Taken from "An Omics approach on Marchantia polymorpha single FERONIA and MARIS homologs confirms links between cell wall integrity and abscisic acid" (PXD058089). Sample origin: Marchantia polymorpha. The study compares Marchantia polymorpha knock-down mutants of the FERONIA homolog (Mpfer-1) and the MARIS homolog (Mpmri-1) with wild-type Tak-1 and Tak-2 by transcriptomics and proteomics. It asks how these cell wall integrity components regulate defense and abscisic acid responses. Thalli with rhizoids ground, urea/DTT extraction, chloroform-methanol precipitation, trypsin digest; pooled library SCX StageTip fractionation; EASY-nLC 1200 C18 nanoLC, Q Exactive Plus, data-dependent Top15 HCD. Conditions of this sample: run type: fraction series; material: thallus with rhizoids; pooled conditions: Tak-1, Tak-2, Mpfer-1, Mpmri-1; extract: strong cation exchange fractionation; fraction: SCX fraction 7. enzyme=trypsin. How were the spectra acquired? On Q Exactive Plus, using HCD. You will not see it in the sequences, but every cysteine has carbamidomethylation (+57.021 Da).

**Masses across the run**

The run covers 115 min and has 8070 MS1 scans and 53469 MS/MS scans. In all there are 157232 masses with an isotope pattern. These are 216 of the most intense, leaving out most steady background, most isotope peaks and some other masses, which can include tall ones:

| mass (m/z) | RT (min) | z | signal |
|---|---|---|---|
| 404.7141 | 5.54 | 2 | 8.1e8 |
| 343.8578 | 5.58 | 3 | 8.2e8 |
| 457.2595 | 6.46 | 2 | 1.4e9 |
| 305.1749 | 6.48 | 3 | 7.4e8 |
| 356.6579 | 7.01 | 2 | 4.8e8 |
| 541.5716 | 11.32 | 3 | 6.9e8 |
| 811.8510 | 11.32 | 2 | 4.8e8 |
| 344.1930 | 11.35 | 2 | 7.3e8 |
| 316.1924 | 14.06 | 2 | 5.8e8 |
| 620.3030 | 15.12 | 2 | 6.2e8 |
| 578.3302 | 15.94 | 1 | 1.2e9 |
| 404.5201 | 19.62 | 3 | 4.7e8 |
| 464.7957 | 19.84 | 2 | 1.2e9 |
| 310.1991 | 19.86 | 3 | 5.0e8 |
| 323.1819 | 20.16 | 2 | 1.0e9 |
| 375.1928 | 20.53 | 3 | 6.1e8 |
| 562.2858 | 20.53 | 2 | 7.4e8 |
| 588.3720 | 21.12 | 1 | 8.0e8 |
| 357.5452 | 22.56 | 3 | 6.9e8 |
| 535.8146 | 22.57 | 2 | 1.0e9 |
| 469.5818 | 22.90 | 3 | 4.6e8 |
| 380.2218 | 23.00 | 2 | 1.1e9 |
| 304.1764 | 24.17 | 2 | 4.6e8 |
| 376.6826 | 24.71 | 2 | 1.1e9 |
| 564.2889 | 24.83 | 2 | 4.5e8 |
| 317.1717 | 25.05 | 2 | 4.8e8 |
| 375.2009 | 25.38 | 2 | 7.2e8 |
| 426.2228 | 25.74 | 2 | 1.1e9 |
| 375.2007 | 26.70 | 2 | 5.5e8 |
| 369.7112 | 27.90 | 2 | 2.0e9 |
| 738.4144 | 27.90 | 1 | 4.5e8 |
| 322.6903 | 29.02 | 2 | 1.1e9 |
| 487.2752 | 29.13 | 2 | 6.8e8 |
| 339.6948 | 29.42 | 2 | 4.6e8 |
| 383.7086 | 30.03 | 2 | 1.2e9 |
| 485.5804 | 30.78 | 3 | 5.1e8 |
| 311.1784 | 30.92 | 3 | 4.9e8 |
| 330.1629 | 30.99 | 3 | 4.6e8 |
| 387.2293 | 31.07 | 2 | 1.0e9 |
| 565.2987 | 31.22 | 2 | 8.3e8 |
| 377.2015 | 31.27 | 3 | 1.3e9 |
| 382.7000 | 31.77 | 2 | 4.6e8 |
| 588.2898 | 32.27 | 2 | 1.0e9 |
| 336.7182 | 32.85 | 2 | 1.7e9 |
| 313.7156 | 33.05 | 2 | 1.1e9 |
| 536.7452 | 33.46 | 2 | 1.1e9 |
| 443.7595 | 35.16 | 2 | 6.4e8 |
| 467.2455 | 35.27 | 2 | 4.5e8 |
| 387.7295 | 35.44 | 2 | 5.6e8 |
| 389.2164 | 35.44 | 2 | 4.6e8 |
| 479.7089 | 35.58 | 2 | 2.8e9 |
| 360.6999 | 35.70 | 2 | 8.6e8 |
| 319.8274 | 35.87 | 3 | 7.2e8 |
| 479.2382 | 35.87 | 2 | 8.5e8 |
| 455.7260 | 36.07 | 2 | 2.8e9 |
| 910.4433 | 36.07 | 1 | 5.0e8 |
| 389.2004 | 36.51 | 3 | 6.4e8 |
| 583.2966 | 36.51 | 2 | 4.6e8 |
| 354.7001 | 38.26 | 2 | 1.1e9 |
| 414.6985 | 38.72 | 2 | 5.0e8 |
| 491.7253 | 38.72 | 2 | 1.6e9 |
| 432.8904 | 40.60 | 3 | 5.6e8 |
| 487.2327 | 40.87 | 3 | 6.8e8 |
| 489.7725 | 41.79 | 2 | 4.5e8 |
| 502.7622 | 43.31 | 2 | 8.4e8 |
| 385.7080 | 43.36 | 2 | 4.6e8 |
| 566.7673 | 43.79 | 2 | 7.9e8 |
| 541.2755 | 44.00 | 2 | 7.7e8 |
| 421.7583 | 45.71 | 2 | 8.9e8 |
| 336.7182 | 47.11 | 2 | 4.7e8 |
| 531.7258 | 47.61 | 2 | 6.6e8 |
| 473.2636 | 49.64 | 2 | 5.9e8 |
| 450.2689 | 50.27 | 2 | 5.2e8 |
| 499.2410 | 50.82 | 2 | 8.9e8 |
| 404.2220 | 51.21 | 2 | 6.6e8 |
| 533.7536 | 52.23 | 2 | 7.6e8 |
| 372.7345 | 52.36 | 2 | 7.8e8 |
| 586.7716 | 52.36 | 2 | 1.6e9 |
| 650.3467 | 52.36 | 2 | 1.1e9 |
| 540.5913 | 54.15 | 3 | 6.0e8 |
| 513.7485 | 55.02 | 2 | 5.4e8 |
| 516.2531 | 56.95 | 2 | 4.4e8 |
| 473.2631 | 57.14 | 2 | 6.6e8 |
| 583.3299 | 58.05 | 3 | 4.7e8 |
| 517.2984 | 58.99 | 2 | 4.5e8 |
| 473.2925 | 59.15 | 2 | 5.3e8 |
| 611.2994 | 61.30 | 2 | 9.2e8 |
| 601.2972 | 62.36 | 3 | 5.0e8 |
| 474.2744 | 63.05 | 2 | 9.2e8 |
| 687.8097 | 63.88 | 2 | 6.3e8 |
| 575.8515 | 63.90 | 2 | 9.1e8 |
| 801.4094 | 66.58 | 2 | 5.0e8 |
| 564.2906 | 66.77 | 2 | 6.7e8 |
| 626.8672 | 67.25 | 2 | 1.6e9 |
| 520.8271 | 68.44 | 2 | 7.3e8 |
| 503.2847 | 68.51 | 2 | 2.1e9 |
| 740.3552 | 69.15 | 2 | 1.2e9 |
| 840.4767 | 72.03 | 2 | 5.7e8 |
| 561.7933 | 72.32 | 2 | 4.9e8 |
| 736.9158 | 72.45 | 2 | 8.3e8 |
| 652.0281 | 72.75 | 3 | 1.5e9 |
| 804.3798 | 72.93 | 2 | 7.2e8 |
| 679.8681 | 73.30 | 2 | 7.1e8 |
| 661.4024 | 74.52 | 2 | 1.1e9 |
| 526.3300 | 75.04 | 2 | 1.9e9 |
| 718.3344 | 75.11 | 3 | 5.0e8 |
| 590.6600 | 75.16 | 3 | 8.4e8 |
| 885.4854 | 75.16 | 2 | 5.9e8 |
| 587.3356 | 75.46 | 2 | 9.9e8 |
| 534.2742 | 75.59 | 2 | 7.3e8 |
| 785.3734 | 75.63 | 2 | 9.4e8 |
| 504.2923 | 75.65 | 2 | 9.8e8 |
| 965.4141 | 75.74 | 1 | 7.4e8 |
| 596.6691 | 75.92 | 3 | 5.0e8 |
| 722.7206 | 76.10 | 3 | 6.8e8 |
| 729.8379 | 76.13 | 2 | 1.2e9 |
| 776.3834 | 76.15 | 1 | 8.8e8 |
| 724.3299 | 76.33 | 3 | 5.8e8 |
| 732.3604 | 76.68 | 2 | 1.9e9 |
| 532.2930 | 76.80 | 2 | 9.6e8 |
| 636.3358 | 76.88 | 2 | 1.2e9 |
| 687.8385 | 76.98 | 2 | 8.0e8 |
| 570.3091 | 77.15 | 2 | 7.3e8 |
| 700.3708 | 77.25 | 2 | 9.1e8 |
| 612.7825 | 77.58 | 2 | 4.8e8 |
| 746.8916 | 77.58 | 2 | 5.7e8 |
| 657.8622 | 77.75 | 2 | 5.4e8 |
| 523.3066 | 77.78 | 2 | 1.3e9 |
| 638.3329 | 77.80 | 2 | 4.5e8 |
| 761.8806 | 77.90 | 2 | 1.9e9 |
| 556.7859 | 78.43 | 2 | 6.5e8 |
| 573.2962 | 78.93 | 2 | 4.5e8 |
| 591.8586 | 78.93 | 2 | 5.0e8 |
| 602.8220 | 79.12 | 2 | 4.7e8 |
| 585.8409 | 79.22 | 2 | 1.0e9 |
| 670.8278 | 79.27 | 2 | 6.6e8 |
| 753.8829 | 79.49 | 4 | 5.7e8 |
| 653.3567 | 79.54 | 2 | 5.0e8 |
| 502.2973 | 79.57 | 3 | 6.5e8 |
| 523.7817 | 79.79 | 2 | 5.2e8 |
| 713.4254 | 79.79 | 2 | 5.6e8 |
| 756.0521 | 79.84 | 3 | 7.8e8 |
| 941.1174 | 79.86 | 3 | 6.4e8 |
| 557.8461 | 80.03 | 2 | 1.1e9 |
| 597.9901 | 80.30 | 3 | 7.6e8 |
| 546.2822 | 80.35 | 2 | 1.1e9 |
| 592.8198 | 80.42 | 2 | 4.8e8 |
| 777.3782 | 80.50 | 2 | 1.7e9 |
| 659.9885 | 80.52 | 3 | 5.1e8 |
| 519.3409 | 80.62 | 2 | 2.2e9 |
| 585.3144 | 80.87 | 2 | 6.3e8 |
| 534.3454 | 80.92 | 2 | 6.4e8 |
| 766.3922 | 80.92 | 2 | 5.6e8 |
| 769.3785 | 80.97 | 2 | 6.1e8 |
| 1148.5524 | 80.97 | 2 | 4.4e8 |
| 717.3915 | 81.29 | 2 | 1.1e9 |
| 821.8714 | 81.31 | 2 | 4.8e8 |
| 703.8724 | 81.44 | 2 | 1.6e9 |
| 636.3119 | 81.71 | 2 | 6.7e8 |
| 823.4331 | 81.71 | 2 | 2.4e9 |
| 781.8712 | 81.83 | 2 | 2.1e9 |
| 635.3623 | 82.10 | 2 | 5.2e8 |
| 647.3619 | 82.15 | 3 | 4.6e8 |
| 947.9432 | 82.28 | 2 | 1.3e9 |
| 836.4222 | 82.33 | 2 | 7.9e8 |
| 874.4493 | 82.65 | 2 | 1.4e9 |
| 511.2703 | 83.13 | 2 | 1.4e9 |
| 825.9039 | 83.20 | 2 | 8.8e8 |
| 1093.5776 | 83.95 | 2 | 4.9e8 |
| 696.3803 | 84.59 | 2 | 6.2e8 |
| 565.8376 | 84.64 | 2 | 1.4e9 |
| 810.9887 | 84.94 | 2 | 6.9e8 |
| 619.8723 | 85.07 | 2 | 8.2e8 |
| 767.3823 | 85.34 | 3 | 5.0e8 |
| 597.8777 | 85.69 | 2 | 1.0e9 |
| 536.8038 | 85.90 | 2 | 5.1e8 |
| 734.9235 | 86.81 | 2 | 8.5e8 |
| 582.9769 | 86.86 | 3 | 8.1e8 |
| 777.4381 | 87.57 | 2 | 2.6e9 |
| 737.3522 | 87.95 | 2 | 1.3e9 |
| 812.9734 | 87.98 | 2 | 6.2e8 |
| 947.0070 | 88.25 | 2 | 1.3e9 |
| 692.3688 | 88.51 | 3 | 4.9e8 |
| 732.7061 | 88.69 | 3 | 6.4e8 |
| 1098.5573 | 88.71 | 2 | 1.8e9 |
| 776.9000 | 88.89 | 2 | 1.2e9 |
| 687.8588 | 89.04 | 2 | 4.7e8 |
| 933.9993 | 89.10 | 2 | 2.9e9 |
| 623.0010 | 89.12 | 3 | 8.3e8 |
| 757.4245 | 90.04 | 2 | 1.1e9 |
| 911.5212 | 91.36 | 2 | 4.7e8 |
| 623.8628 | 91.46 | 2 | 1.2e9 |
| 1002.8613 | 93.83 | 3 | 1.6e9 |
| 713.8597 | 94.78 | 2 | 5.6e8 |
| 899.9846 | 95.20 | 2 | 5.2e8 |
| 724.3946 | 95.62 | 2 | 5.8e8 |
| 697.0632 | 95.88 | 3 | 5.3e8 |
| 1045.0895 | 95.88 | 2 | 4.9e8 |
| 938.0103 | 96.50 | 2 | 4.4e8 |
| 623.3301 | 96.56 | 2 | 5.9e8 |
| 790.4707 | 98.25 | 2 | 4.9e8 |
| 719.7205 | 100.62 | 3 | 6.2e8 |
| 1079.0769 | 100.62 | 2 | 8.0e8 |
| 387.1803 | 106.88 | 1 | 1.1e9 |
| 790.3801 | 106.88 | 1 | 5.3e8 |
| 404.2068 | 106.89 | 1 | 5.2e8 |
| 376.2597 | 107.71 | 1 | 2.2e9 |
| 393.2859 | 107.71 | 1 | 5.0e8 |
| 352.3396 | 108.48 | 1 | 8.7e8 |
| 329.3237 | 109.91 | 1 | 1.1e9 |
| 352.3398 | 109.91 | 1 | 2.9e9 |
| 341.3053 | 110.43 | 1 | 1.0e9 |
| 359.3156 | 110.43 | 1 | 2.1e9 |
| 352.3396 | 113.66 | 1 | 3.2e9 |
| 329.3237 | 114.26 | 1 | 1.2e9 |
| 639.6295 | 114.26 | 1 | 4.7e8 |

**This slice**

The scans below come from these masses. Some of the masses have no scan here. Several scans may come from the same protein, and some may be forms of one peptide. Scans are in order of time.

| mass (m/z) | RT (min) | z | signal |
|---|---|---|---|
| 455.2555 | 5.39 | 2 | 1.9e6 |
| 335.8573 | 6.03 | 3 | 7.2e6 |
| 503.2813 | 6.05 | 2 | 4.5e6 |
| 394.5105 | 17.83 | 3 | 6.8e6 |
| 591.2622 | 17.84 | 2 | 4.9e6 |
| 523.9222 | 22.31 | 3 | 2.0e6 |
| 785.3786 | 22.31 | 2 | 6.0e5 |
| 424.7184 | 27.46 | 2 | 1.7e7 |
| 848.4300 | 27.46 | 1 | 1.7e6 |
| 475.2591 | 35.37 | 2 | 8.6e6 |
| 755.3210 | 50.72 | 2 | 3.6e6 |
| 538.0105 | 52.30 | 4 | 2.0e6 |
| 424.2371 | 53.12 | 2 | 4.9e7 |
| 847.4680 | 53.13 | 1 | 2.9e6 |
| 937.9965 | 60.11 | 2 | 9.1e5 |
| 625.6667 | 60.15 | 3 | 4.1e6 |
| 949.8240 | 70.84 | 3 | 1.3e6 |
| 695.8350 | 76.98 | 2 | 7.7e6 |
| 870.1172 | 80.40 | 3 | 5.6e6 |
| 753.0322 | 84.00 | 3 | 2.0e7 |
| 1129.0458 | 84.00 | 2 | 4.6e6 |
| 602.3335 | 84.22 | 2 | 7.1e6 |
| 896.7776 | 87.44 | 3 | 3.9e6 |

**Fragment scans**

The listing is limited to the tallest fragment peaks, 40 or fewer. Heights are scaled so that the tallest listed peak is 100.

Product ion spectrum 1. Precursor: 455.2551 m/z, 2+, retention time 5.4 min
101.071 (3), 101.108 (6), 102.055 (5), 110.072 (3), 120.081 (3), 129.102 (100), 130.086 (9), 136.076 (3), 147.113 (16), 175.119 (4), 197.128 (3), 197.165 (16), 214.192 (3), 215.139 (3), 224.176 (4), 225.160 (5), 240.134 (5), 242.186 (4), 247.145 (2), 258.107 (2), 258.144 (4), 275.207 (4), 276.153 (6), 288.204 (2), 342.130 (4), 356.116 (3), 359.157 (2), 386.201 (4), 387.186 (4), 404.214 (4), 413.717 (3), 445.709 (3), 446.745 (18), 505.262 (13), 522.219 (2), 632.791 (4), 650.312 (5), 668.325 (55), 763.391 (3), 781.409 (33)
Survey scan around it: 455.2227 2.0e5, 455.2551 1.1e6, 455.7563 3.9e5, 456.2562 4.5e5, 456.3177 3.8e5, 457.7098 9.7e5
Likeliest peptide: KIYTQEK, 99%
Annotation: 101.071 -> imm(Q); 101.108 -> a1; 102.055 -> imm(E); 129.102 -> y1-18; 130.086 -> y1-17; 136.076 -> imm(Y); 147.113 -> y1; 214.192 -> a2; 224.176 -> b2-18; 225.160 -> b2-17; 242.186 -> b2; 258.107 -> internal QE; 258.144 -> y2-18; 276.153 -> y2; 359.157 -> internal TQE; 386.201 -> y3-18; 387.186 -> y3-17; 404.214 -> y3; 446.745 -> p-17^2+; 505.262 -> y4; 522.219 -> internal YTQE; 650.312 -> y5-18; 668.325 -> y5; 763.391 -> b6; 781.409 -> y6

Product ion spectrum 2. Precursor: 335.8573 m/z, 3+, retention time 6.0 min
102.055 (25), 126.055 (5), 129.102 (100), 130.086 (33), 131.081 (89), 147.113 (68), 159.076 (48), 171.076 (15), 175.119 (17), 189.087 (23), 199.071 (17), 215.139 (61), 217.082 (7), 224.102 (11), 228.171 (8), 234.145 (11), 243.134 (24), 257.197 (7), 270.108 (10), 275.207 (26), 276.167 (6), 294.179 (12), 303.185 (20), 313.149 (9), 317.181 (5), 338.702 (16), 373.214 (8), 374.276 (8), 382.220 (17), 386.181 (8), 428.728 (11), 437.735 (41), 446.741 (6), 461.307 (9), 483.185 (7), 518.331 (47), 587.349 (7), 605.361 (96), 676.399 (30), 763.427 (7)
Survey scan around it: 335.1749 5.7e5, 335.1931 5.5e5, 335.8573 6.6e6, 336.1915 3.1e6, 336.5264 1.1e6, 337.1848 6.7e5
Likeliest peptide: IESASGSVKK, 99%
Annotation: 102.055 -> imm(E); 129.102 -> y1-18; 130.086 -> y1-17; 131.081 -> internal SA-28; 147.113 -> y1; 159.076 -> internal SA; 189.087 -> internal ES-28; 199.071 -> internal ES-18; 215.139 -> a2; 217.082 -> internal ES; 228.171 -> internal VK; 243.134 -> b2; 257.197 -> y2-18; 275.207 -> y2; 294.179 -> y6-18^2+; 303.185 -> y6^2+; 338.702 -> y7^2+; 373.214 -> y8-18^2+; 374.276 -> y3; 382.220 -> y8^2+; 437.735 -> y9-18^2+; 446.741 -> y9^2+; 461.307 -> y4; 518.331 -> y5; 587.349 -> y6-18; 605.361 -> y6; 676.399 -> y7; 763.427 -> y8

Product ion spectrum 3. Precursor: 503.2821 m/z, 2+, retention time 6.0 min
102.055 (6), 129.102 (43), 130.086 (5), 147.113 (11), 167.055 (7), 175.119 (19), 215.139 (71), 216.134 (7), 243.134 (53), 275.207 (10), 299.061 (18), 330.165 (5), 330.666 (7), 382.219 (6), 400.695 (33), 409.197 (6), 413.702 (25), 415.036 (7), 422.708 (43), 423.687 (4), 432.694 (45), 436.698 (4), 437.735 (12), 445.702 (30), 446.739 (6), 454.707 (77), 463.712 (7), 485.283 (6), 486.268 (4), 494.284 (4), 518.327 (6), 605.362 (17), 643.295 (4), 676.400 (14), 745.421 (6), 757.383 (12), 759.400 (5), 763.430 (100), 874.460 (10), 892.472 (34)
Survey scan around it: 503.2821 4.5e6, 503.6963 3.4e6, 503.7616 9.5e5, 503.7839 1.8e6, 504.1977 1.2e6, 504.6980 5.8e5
The same neutral mass as scan 2, in a different charge state and at about the same time. Shared peaks include scan 2's y1, y2, y5, y6, y7, y8, y8^2+ and y9^2+.
Likeliest peptide: IESASGSVKK, 99%
Annotation: 102.055 -> imm(E); 129.102 -> y1-18; 130.086 -> y1-17; 147.113 -> y1; 215.139 -> a2; 243.134 -> b2; 275.207 -> y2; 330.165 -> b3; 382.219 -> y8^2+; 437.735 -> y9-18^2+; 446.739 -> y9^2+; 518.327 -> y5; 605.362 -> y6; 676.400 -> y7; 745.421 -> y8-18; 763.430 -> y8; 874.460 -> y9-18; 892.472 -> y9

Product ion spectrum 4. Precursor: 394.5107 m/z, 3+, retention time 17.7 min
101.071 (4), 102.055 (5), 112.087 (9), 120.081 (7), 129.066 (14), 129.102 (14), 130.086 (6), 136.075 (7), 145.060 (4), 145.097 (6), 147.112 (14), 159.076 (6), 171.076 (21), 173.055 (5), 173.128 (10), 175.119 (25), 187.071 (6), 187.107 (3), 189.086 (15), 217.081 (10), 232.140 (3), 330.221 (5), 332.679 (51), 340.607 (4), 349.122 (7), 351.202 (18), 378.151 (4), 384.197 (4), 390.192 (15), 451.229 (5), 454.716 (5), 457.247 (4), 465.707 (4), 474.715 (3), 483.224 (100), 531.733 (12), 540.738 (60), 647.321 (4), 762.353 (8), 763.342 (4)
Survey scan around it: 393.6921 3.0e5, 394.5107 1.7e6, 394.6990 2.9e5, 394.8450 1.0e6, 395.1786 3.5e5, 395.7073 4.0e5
Likeliest peptide: TDGEDGRFER, 99%
Annotation: 102.055 -> imm(E); 112.087 -> imm(R-17); 120.081 -> imm(F); 145.060 -> internal DG-28; 159.076 -> internal GE-28; 173.055 -> internal DG; 175.119 -> y1; 187.071 -> internal GE; 189.086 -> a2; 217.081 -> b2; 332.679 -> y5^2+; 390.192 -> y6^2+; 451.229 -> y3; 454.716 -> y7^2+; 474.715 -> y8-17^2+; 483.224 -> y8^2+; 531.733 -> y9-18^2+; 540.738 -> y9^2+; 647.321 -> y5-17; 762.353 -> y6-17

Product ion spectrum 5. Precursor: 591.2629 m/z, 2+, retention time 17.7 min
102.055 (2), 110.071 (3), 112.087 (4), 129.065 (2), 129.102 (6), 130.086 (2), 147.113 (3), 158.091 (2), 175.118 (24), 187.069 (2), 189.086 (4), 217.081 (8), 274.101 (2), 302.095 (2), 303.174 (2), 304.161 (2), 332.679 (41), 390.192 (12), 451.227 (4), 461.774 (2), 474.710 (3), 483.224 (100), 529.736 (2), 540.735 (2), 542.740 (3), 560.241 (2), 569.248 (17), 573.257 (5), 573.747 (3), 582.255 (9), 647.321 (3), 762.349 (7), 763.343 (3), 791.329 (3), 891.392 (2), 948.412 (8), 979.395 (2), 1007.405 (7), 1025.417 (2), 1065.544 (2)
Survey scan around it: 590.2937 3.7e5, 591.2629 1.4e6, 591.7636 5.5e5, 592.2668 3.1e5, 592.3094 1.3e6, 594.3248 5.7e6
Same neutral mass as scan 4, in a different charge state and at about the same time. Recurring here: scan 4's b2, y1, y3, y5^2+, y6^2+, y8^2+ and y9^2+.
Likeliest peptide: TDGEDGRFER, 99%
Annotation: 102.055 -> imm(E); 112.087 -> imm(R-17); 158.091 -> y1-17; 175.118 -> y1; 187.069 -> internal GE; 189.086 -> a2; 217.081 -> b2; 274.101 -> b3; 302.095 -> internal DGE; 304.161 -> y2; 332.679 -> y5^2+; 390.192 -> y6^2+; 451.227 -> y3; 474.710 -> y8-17^2+; 483.224 -> y8^2+; 540.735 -> y9^2+; 582.255 -> p-18^2+; 647.321 -> y5-17; 762.349 -> y6-17; 891.392 -> y7-17; 948.412 -> y8-17; 1007.405 -> b9

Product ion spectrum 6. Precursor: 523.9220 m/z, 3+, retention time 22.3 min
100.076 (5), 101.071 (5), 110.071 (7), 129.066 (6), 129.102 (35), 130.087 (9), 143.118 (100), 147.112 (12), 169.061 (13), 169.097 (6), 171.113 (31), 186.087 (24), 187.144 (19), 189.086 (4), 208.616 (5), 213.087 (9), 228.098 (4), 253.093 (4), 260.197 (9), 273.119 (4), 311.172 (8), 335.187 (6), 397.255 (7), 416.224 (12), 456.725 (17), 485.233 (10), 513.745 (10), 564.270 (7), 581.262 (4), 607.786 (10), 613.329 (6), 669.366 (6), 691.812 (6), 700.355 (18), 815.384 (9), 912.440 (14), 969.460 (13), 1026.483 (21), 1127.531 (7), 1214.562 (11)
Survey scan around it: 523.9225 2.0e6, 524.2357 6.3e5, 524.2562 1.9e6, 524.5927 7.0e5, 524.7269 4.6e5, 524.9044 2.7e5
Likeliest peptide: AVGQSTGGPDSSEHLK, 99%
Annotation: 101.071 -> imm(Q); 110.071 -> imm(H); 129.102 -> y1-18; 130.087 -> y1-17; 143.118 -> a2; 147.112 -> y1; 171.113 -> b2; 186.087 -> internal GQ; 189.086 -> internal ST; 213.087 -> internal PD; 260.197 -> y2; 273.119 -> internal GQS; 397.255 -> y3; 456.725 -> y8^2+; 485.233 -> y9^2+; 513.745 -> y10^2+; 564.270 -> y11^2+; 607.786 -> y12^2+; 613.329 -> y5; 691.812 -> y14-17^2+; 700.355 -> y6; 815.384 -> y7; 912.440 -> y8; 969.460 -> y9; 1026.483 -> y10; 1127.531 -> y11; 1214.562 -> y12

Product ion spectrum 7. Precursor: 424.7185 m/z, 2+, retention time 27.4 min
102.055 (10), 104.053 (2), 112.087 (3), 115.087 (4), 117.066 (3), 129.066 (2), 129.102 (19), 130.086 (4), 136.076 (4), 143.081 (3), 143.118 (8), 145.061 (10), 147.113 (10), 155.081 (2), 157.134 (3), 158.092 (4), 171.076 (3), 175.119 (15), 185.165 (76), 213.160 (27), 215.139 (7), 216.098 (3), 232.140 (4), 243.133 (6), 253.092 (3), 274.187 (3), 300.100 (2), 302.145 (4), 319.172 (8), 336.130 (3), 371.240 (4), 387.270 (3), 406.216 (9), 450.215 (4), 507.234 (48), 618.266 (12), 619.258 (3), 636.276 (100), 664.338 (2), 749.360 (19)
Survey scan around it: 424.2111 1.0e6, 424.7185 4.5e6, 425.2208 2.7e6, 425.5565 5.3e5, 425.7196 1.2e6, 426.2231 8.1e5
Likeliest peptide: VLEGMSGR, 99%
Annotation: 102.055 -> imm(E); 104.053 -> imm(M); 112.087 -> imm(R-17); 117.066 -> internal SG-28; 145.061 -> internal SG; 158.092 -> y1-17; 175.119 -> y1; 185.165 -> a2; 213.160 -> b2; 215.139 -> internal LE-28; 232.140 -> y2; 243.133 -> internal LE; 302.145 -> y3-17; 319.172 -> y3; 450.215 -> y4; 507.234 -> y5; 618.266 -> y6-18; 636.276 -> y6; 749.360 -> y7

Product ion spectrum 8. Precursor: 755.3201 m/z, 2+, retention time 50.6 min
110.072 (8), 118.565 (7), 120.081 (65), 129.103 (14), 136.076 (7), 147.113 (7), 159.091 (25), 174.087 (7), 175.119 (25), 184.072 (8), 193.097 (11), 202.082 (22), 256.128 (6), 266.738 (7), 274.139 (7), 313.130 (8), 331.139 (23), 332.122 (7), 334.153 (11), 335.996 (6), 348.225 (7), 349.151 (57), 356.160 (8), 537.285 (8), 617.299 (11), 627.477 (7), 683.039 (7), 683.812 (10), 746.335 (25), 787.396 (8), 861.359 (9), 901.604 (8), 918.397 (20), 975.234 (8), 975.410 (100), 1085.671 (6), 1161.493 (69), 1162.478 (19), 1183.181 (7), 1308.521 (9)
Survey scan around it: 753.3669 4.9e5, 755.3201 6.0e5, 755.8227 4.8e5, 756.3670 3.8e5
Likeliest peptide: NSFWGGDEEQGQR, 99%
Annotation: 120.081 -> imm(F); 159.091 -> imm(W); 174.087 -> a2; 175.119 -> y1; 184.072 -> b2-18; 202.082 -> b2; 331.139 -> b3-18; 332.122 -> b3-17; 334.153 -> internal FW; 349.151 -> b3; 617.299 -> y5; 746.335 -> y6; 861.359 -> y7; 918.397 -> y8; 975.410 -> y9; 1161.493 -> y10

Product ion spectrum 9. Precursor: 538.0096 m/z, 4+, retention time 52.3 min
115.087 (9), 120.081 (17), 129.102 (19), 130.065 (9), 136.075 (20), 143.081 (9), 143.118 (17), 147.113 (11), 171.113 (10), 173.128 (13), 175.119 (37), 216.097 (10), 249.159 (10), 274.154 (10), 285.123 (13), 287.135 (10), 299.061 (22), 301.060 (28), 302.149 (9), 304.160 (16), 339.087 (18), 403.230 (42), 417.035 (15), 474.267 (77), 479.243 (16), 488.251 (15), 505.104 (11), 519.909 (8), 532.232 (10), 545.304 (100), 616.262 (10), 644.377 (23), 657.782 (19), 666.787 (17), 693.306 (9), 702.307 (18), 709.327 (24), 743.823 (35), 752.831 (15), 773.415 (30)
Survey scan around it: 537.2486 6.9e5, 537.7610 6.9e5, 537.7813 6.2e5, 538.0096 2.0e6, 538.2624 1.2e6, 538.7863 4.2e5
Likeliest peptide: SQEHEKESFETATVAAVER via the M+1 peak, 99%
Annotation: 115.087 -> internal AA-28; 120.081 -> imm(F); 143.081 -> internal AA; 143.118 -> internal VA-28; 171.113 -> internal VA; 175.119 -> y1; 216.097 -> b2; 287.135 -> y2-17; 304.160 -> y2; 403.230 -> y3; 474.267 -> y4; 545.304 -> y5; 616.262 -> b10^2+; 644.377 -> y6; 657.782 -> b11-18^2+; 666.787 -> b11^2+; 693.306 -> b12-18^2+; 702.307 -> b12^2+; 743.823 -> b13-18^2+; 752.831 -> b13^2+

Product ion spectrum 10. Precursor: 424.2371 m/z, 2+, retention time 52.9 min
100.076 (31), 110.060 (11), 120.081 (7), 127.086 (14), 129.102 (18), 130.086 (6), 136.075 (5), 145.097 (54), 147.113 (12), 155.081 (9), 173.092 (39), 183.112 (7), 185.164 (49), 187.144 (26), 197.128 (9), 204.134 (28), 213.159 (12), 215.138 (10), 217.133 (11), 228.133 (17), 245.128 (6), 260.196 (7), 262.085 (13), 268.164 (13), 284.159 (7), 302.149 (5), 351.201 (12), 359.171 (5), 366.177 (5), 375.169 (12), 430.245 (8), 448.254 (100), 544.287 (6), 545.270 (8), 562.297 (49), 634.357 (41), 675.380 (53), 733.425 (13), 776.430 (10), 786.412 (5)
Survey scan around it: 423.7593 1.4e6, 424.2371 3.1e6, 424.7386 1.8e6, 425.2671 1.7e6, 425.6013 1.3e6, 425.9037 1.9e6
Likeliest peptide: ATLNPFGK, 99%
Annotation: 120.081 -> imm(F); 129.102 -> y1-18; 130.086 -> y1-17; 145.097 -> a2; 147.113 -> y1; 155.081 -> b2-18; 173.092 -> b2; 187.144 -> internal TL-28; 197.128 -> internal TL-18; 204.134 -> y2; 215.138 -> internal TL; 217.133 -> internal PF-28; 228.133 -> internal LN; 245.128 -> internal PF; 268.164 -> b3-18; 302.149 -> internal PFG; 351.201 -> y3; 359.171 -> internal NPF; 430.245 -> y4-18; 448.254 -> y4; 545.270 -> y5-17; 562.297 -> y5; 675.380 -> y6; 776.430 -> y7

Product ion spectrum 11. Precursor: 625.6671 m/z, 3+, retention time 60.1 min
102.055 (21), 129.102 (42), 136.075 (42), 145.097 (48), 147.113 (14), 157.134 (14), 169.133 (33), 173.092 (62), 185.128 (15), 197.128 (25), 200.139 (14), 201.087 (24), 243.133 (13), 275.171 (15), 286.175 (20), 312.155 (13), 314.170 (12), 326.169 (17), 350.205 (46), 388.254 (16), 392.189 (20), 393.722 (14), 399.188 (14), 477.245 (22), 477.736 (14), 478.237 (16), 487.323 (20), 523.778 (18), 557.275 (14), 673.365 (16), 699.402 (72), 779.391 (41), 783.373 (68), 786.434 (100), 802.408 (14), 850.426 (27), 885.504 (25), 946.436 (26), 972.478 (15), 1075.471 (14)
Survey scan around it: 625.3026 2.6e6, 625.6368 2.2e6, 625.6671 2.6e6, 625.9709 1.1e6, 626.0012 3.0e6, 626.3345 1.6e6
Likeliest peptide: AKNYPVESTVSPDVLQK, 99%
Annotation: 102.055 -> imm(E); 129.102 -> y1-18; 136.075 -> imm(Y); 147.113 -> y1; 169.133 -> internal PV-28; 197.128 -> internal PV; 200.139 -> b2; 275.171 -> y2; 312.155 -> internal PDV; 326.169 -> internal PVE; 350.205 -> y6^2+; 388.254 -> y3; 393.722 -> y7^2+; 399.188 -> internal VSPD; 477.245 -> b4; 487.323 -> y4; 557.275 -> b5-17; 673.365 -> b6; 699.402 -> y6; 786.434 -> y7; 802.408 -> b7; 885.504 -> y8; 972.478 -> b9-18

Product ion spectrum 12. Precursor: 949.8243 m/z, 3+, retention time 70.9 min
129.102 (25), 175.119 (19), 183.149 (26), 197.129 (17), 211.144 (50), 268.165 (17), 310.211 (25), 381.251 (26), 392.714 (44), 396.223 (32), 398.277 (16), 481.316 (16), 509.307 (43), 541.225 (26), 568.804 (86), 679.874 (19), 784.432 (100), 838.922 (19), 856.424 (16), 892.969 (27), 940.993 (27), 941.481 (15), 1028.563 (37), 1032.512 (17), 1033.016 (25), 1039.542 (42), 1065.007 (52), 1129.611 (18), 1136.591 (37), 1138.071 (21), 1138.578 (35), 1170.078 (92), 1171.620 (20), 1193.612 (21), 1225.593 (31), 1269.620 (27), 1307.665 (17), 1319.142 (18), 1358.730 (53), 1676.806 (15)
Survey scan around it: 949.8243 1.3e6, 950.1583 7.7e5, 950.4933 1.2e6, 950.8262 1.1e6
Likeliest peptide: LPVAQPLPHAM[Oxidation]PAGGSGGGPPGTPPLSTNR, 90%
Annotation: 175.119 -> y1; 183.149 -> a2; 197.129 -> internal PV; 211.144 -> b2; 268.165 -> internal PVA; 310.211 -> b3; 381.251 -> b4; 392.714 -> y7^2+; 396.223 -> internal PVAQ; 509.307 -> b5; 568.804 -> y11^2+; 784.432 -> y7; 838.922 -> y19^2+; 856.424 -> b19^2+; 1032.512 -> b23^2+; 1033.016 -> y23-64^2+; 1039.542 -> y10; 1065.007 -> y23^2+; 1136.591 -> y11; 1138.071 -> y25-64^2+; 1138.578 -> y25-64^2+ M+1; 1170.078 -> y25^2+; 1171.620 -> b11; 1193.612 -> y12; 1225.593 -> y26-17^2+; 1269.620 -> y27^2+; 1307.665 -> y14; 1319.142 -> y28^2+; 1676.806 -> y19

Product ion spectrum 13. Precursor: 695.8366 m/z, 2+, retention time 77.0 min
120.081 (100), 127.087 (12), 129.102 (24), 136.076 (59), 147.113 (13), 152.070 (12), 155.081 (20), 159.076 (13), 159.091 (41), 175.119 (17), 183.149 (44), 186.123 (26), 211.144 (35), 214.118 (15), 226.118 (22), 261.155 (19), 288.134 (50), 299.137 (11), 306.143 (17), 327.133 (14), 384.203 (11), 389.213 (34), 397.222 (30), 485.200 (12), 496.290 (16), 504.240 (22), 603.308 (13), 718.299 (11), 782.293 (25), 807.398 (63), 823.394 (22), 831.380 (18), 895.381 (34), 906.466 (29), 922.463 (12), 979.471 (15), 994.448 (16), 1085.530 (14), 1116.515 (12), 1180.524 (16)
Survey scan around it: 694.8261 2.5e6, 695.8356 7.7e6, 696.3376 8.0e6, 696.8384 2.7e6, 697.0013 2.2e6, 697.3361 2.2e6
Likeliest peptide: PLWVISEDM[Oxidation]ER, 85%; else another sequence or form, 15%
Annotation: 159.091 -> imm(W); 175.119 -> y1; 183.149 -> a2; 211.144 -> b2; 397.222 -> b3; 496.290 -> b4; 718.299 -> y6-64; 782.293 -> y6; 831.380 -> y7-64; 895.381 -> y7; 922.463 -> b8-18; 994.448 -> y8; 1180.524 -> y9

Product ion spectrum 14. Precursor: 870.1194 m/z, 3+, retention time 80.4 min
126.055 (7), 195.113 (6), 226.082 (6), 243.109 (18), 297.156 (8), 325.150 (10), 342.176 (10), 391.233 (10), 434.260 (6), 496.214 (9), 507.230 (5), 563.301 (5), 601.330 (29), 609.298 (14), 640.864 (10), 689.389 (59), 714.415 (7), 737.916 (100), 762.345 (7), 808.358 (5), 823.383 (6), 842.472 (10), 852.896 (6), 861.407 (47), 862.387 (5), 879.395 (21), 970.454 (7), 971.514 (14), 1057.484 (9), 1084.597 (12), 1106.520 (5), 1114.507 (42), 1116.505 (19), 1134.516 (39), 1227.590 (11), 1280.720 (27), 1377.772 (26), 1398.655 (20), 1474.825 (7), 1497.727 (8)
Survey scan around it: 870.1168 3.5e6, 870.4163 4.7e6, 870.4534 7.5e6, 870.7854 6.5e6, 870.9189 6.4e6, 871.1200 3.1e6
Likeliest peptide: SDVAPHNSAPSAPPPVIEQLPELSR, 90%
Annotation: 195.113 -> internal PP; 391.233 -> internal PPPV; 507.230 -> internal PHNSA; 601.330 -> y5; 640.864 -> y11^2+; 689.389 -> y12^2+; 714.415 -> y6; 737.916 -> y13^2+; 808.358 -> b8; 842.472 -> y7; 879.395 -> b9; 971.514 -> y8; 1084.597 -> y9; 1106.520 -> a12; 1116.505 -> b12-18; 1134.516 -> b12; 1280.720 -> y11; 1377.772 -> y12; 1474.825 -> y13

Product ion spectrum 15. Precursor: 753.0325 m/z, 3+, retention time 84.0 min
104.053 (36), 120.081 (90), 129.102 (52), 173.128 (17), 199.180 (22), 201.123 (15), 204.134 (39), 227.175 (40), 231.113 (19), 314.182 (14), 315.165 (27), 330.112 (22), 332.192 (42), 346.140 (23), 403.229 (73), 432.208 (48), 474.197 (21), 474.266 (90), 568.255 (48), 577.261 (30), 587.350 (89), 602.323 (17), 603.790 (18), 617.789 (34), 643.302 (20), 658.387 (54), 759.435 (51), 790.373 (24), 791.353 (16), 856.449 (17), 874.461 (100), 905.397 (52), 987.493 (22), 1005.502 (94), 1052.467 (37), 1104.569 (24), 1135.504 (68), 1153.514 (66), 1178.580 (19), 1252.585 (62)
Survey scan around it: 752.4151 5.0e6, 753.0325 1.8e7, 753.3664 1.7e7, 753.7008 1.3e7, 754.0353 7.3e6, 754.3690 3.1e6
Likeliest peptide: KSTDPNFDFTVMDTALAAQGK, 99%
Annotation: 104.053 -> imm(M); 120.081 -> imm(F); 129.102 -> y1-18; 173.128 -> internal TV-28; 201.123 -> internal TV; 204.134 -> y2; 231.113 -> internal VM; 314.182 -> y3-18; 315.165 -> y3-17; 332.192 -> y3; 346.140 -> internal VMD; 403.229 -> y4; 432.208 -> b4; 474.197 -> internal DPNF; 474.266 -> y5; 568.255 -> b10-18^2+; 577.261 -> b10^2+; 587.350 -> y6; 617.789 -> b11-18^2+; 643.302 -> b6; 658.387 -> y7; 759.435 -> y8; 790.373 -> b7; 791.353 -> b14-18^2+; 856.449 -> y9-18; 874.461 -> y9; 905.397 -> b8; 987.493 -> y10-18; 1005.502 -> y10; 1052.467 -> b9; 1104.569 -> y11; 1135.504 -> b10-18; 1153.514 -> b10; 1252.585 -> b11

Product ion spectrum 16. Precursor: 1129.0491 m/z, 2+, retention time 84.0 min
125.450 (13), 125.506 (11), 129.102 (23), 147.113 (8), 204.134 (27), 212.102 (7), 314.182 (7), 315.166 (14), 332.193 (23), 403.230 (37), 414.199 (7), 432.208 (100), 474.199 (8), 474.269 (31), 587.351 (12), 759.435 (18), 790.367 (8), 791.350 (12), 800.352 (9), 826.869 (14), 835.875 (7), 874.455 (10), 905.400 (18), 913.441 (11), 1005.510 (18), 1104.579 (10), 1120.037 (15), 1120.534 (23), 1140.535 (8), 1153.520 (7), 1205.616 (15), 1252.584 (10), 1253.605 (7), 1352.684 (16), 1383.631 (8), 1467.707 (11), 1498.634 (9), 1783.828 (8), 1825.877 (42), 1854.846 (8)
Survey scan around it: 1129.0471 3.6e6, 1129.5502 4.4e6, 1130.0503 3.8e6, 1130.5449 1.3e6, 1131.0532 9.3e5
Same neutral mass as scan 15, in a different charge state and at about the same time. The peaks in common include scan 15's y3, y4, y5, y6, y8, y9, y10 and y11.
Likeliest peptide: KSTDPNFDFTVMDTALAAQGK, 99%
Annotation: 129.102 -> y1-18; 147.113 -> y1; 204.134 -> y2; 212.102 -> internal PN; 314.182 -> y3-18; 315.166 -> y3-17; 332.193 -> y3; 403.230 -> y4; 414.199 -> b4-18; 432.208 -> b4; 474.199 -> internal DPNF; 474.269 -> y5; 587.351 -> y6; 759.435 -> y8; 790.367 -> b7; 791.350 -> b14-18^2+; 800.352 -> b14^2+; 826.869 -> b15-18^2+; 835.875 -> b15^2+; 874.455 -> y9; 905.400 -> b8; 913.441 -> y17^2+; 1005.510 -> y10; 1104.579 -> y11; 1120.037 -> p-18^2+; 1120.534 -> p-17^2+; 1153.520 -> b10; 1205.616 -> y12; 1252.584 -> b11; 1352.684 -> y13; 1383.631 -> b12; 1467.707 -> y14; 1498.634 -> b13; 1783.828 -> b16; 1825.877 -> y17; 1854.846 -> b17

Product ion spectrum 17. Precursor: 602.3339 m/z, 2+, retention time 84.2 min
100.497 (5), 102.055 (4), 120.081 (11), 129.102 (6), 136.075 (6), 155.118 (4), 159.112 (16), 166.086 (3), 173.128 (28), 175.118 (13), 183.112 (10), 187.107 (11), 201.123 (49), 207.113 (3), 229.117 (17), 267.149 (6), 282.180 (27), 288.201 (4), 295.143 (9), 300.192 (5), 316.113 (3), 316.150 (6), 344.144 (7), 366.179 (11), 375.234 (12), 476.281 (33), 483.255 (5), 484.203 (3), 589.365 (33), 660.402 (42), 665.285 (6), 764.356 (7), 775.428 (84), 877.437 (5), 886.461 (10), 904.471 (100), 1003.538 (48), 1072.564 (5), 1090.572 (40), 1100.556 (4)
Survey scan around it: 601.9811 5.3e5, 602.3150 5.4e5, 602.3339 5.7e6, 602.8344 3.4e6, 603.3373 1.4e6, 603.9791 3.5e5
Likeliest peptide: LSVEDALTSLR, 99%
Annotation: 102.055 -> imm(E); 159.112 -> internal SV-28; 173.128 -> a2; 175.118 -> y1; 183.112 -> b2-18; 187.107 -> internal SV; 201.123 -> b2; 229.117 -> internal VE; 282.180 -> b3-18; 288.201 -> y2; 300.192 -> b3; 316.113 -> internal EDA; 316.150 -> internal SVE; 344.144 -> internal VED; 375.234 -> y3; 476.281 -> y4; 589.365 -> y5; 660.402 -> y6; 775.428 -> y7; 886.461 -> y8-18; 904.471 -> y8; 1003.538 -> y9; 1072.564 -> y10-18; 1090.572 -> y10

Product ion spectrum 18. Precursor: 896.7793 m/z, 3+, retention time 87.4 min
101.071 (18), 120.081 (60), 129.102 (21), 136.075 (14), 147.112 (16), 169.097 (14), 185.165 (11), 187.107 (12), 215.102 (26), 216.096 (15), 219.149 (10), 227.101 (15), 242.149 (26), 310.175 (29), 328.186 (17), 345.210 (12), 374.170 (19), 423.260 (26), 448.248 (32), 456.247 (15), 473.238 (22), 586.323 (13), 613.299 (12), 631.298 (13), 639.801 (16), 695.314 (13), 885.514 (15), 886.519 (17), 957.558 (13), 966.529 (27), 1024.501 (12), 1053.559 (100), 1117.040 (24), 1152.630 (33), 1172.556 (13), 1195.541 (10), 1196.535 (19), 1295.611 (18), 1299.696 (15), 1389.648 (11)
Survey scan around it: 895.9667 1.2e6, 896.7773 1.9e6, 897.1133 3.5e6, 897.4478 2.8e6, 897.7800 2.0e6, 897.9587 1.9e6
Likeliest peptide: VDLQNADFDKDQFVSAPEFVIYK, 99%
Annotation: 101.071 -> imm(Q); 120.081 -> imm(F); 129.102 -> y1-18; 136.075 -> imm(Y); 147.112 -> y1; 169.097 -> internal AP; 187.107 -> a2; 215.102 -> b2; 227.101 -> internal PE; 242.149 -> internal LQ; 310.175 -> y2; 328.186 -> b3; 374.170 -> internal PEF; 423.260 -> y3; 448.248 -> y7^2+; 456.247 -> b4; 473.238 -> internal PEFV; 586.323 -> internal PEFVI; 695.314 -> b12^2+; 966.529 -> y8; 1024.501 -> y17^2+; 1053.559 -> y9; 1117.040 -> y19^2+; 1152.630 -> y10; 1172.556 -> y20-17^2+; 1299.696 -> y11

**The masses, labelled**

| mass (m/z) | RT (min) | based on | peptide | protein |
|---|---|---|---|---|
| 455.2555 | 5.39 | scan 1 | KIYTQEK | Sulfurtransferase (A0AAF6BKK6) |
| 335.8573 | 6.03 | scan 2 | IESASGSVKK | Sulfurtransferase (A0AAF6BKK6) |
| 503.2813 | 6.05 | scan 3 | IESASGSVKK | Sulfurtransferase (A0AAF6BKK6) |
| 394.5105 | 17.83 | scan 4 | TDGEDGRFER | Major facilitator superfamily (MFS) profile domain-containing protein (A0A176W0K9) |
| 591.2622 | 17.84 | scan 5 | TDGEDGRFER | Major facilitator superfamily (MFS) profile domain-containing protein (A0A176W0K9) |
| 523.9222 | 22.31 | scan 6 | AVGQSTGGPDSSEHLK | Sulfurtransferase (A0AAF6BKK6) |
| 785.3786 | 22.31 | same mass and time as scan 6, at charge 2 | AVGQSTGGPDSSEHLK | Sulfurtransferase (A0AAF6BKK6) |
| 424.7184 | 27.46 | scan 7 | VLEGMSGR | UBA domain-containing protein (A0AAF6BHQ9) |
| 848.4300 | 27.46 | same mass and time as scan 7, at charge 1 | VLEGMSGR | UBA domain-containing protein (A0AAF6BHQ9) |
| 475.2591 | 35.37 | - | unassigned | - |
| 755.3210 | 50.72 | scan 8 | NSFWGGDEEQGQR | Major facilitator superfamily (MFS) profile domain-containing protein (A0A176W0K9) |
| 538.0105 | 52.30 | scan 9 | SQEHEKESFETATVAAVER via the M+1 peak | UBA domain-containing protein (A0AAF6BHQ9) |
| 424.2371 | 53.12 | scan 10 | ATLNPFGK | glutathione transferase (A0A176VRZ6) |
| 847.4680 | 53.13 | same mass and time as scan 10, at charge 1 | ATLNPFGK | glutathione transferase (A0A176VRZ6) |
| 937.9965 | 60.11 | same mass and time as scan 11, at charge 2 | AKNYPVESTVSPDVLQK | Sulfurtransferase (A0AAF6BKK6) |
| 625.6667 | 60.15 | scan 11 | AKNYPVESTVSPDVLQK | Sulfurtransferase (A0AAF6BKK6) |
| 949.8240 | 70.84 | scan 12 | LPVAQPLPHAM[Oxidation]PAGGSGGGPPGTPPLSTNR | UBA domain-containing protein (A0AAF6BHQ9) |
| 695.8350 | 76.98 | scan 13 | PLWVISEDM[Oxidation]ER | - |
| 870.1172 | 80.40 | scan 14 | SDVAPHNSAPSAPPPVIEQLPELSR | UBA domain-containing protein (A0AAF6BHQ9) |
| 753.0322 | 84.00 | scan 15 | KSTDPNFDFTVMDTALAAQGK | glutathione transferase (A0A176VRZ6) |
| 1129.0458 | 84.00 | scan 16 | KSTDPNFDFTVMDTALAAQGK | glutathione transferase (A0A176VRZ6) |
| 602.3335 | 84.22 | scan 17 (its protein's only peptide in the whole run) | LSVEDALTSLR | protein-tyrosine-phosphatase (A0A176WB69) (rests on one peptide) |
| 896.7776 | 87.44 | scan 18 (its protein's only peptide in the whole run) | VDLQNADFDKDQFVSAPEFVIYK | Potassium channel domain-containing protein (A0A176W4A8) (rests on one peptide) |

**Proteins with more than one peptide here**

- Scans 1, 2, 3, 6 and 11: 4 peptides of Sulfurtransferase (Mp_5g20970, A0AAF6BKK6). These scans cover residues 108-123 and 247-279 of its 426 residues.
- Scans 4, 5 and 8: 2 peptides of Major facilitator superfamily (MFS) profile domain-containing protein (AXG93_4542s1250, A0A176W0K9). These scans cover residues 322-334 and 416-425 of its 738 residues.
- Scans 7, 9, 12 and 14: 4 peptides of UBA domain-containing protein (Mp_5g12800, A0AAF6BHQ9). These scans cover residues 123-141, 153-160, 232-256 and 547-576 of its 635 residues.
- Scans 10, 15 and 16: 2 peptides of glutathione transferase (AXG93_1953s1430, A0A176VRZ6). These scans cover residues 42-49 and 117-137 of its 216 residues.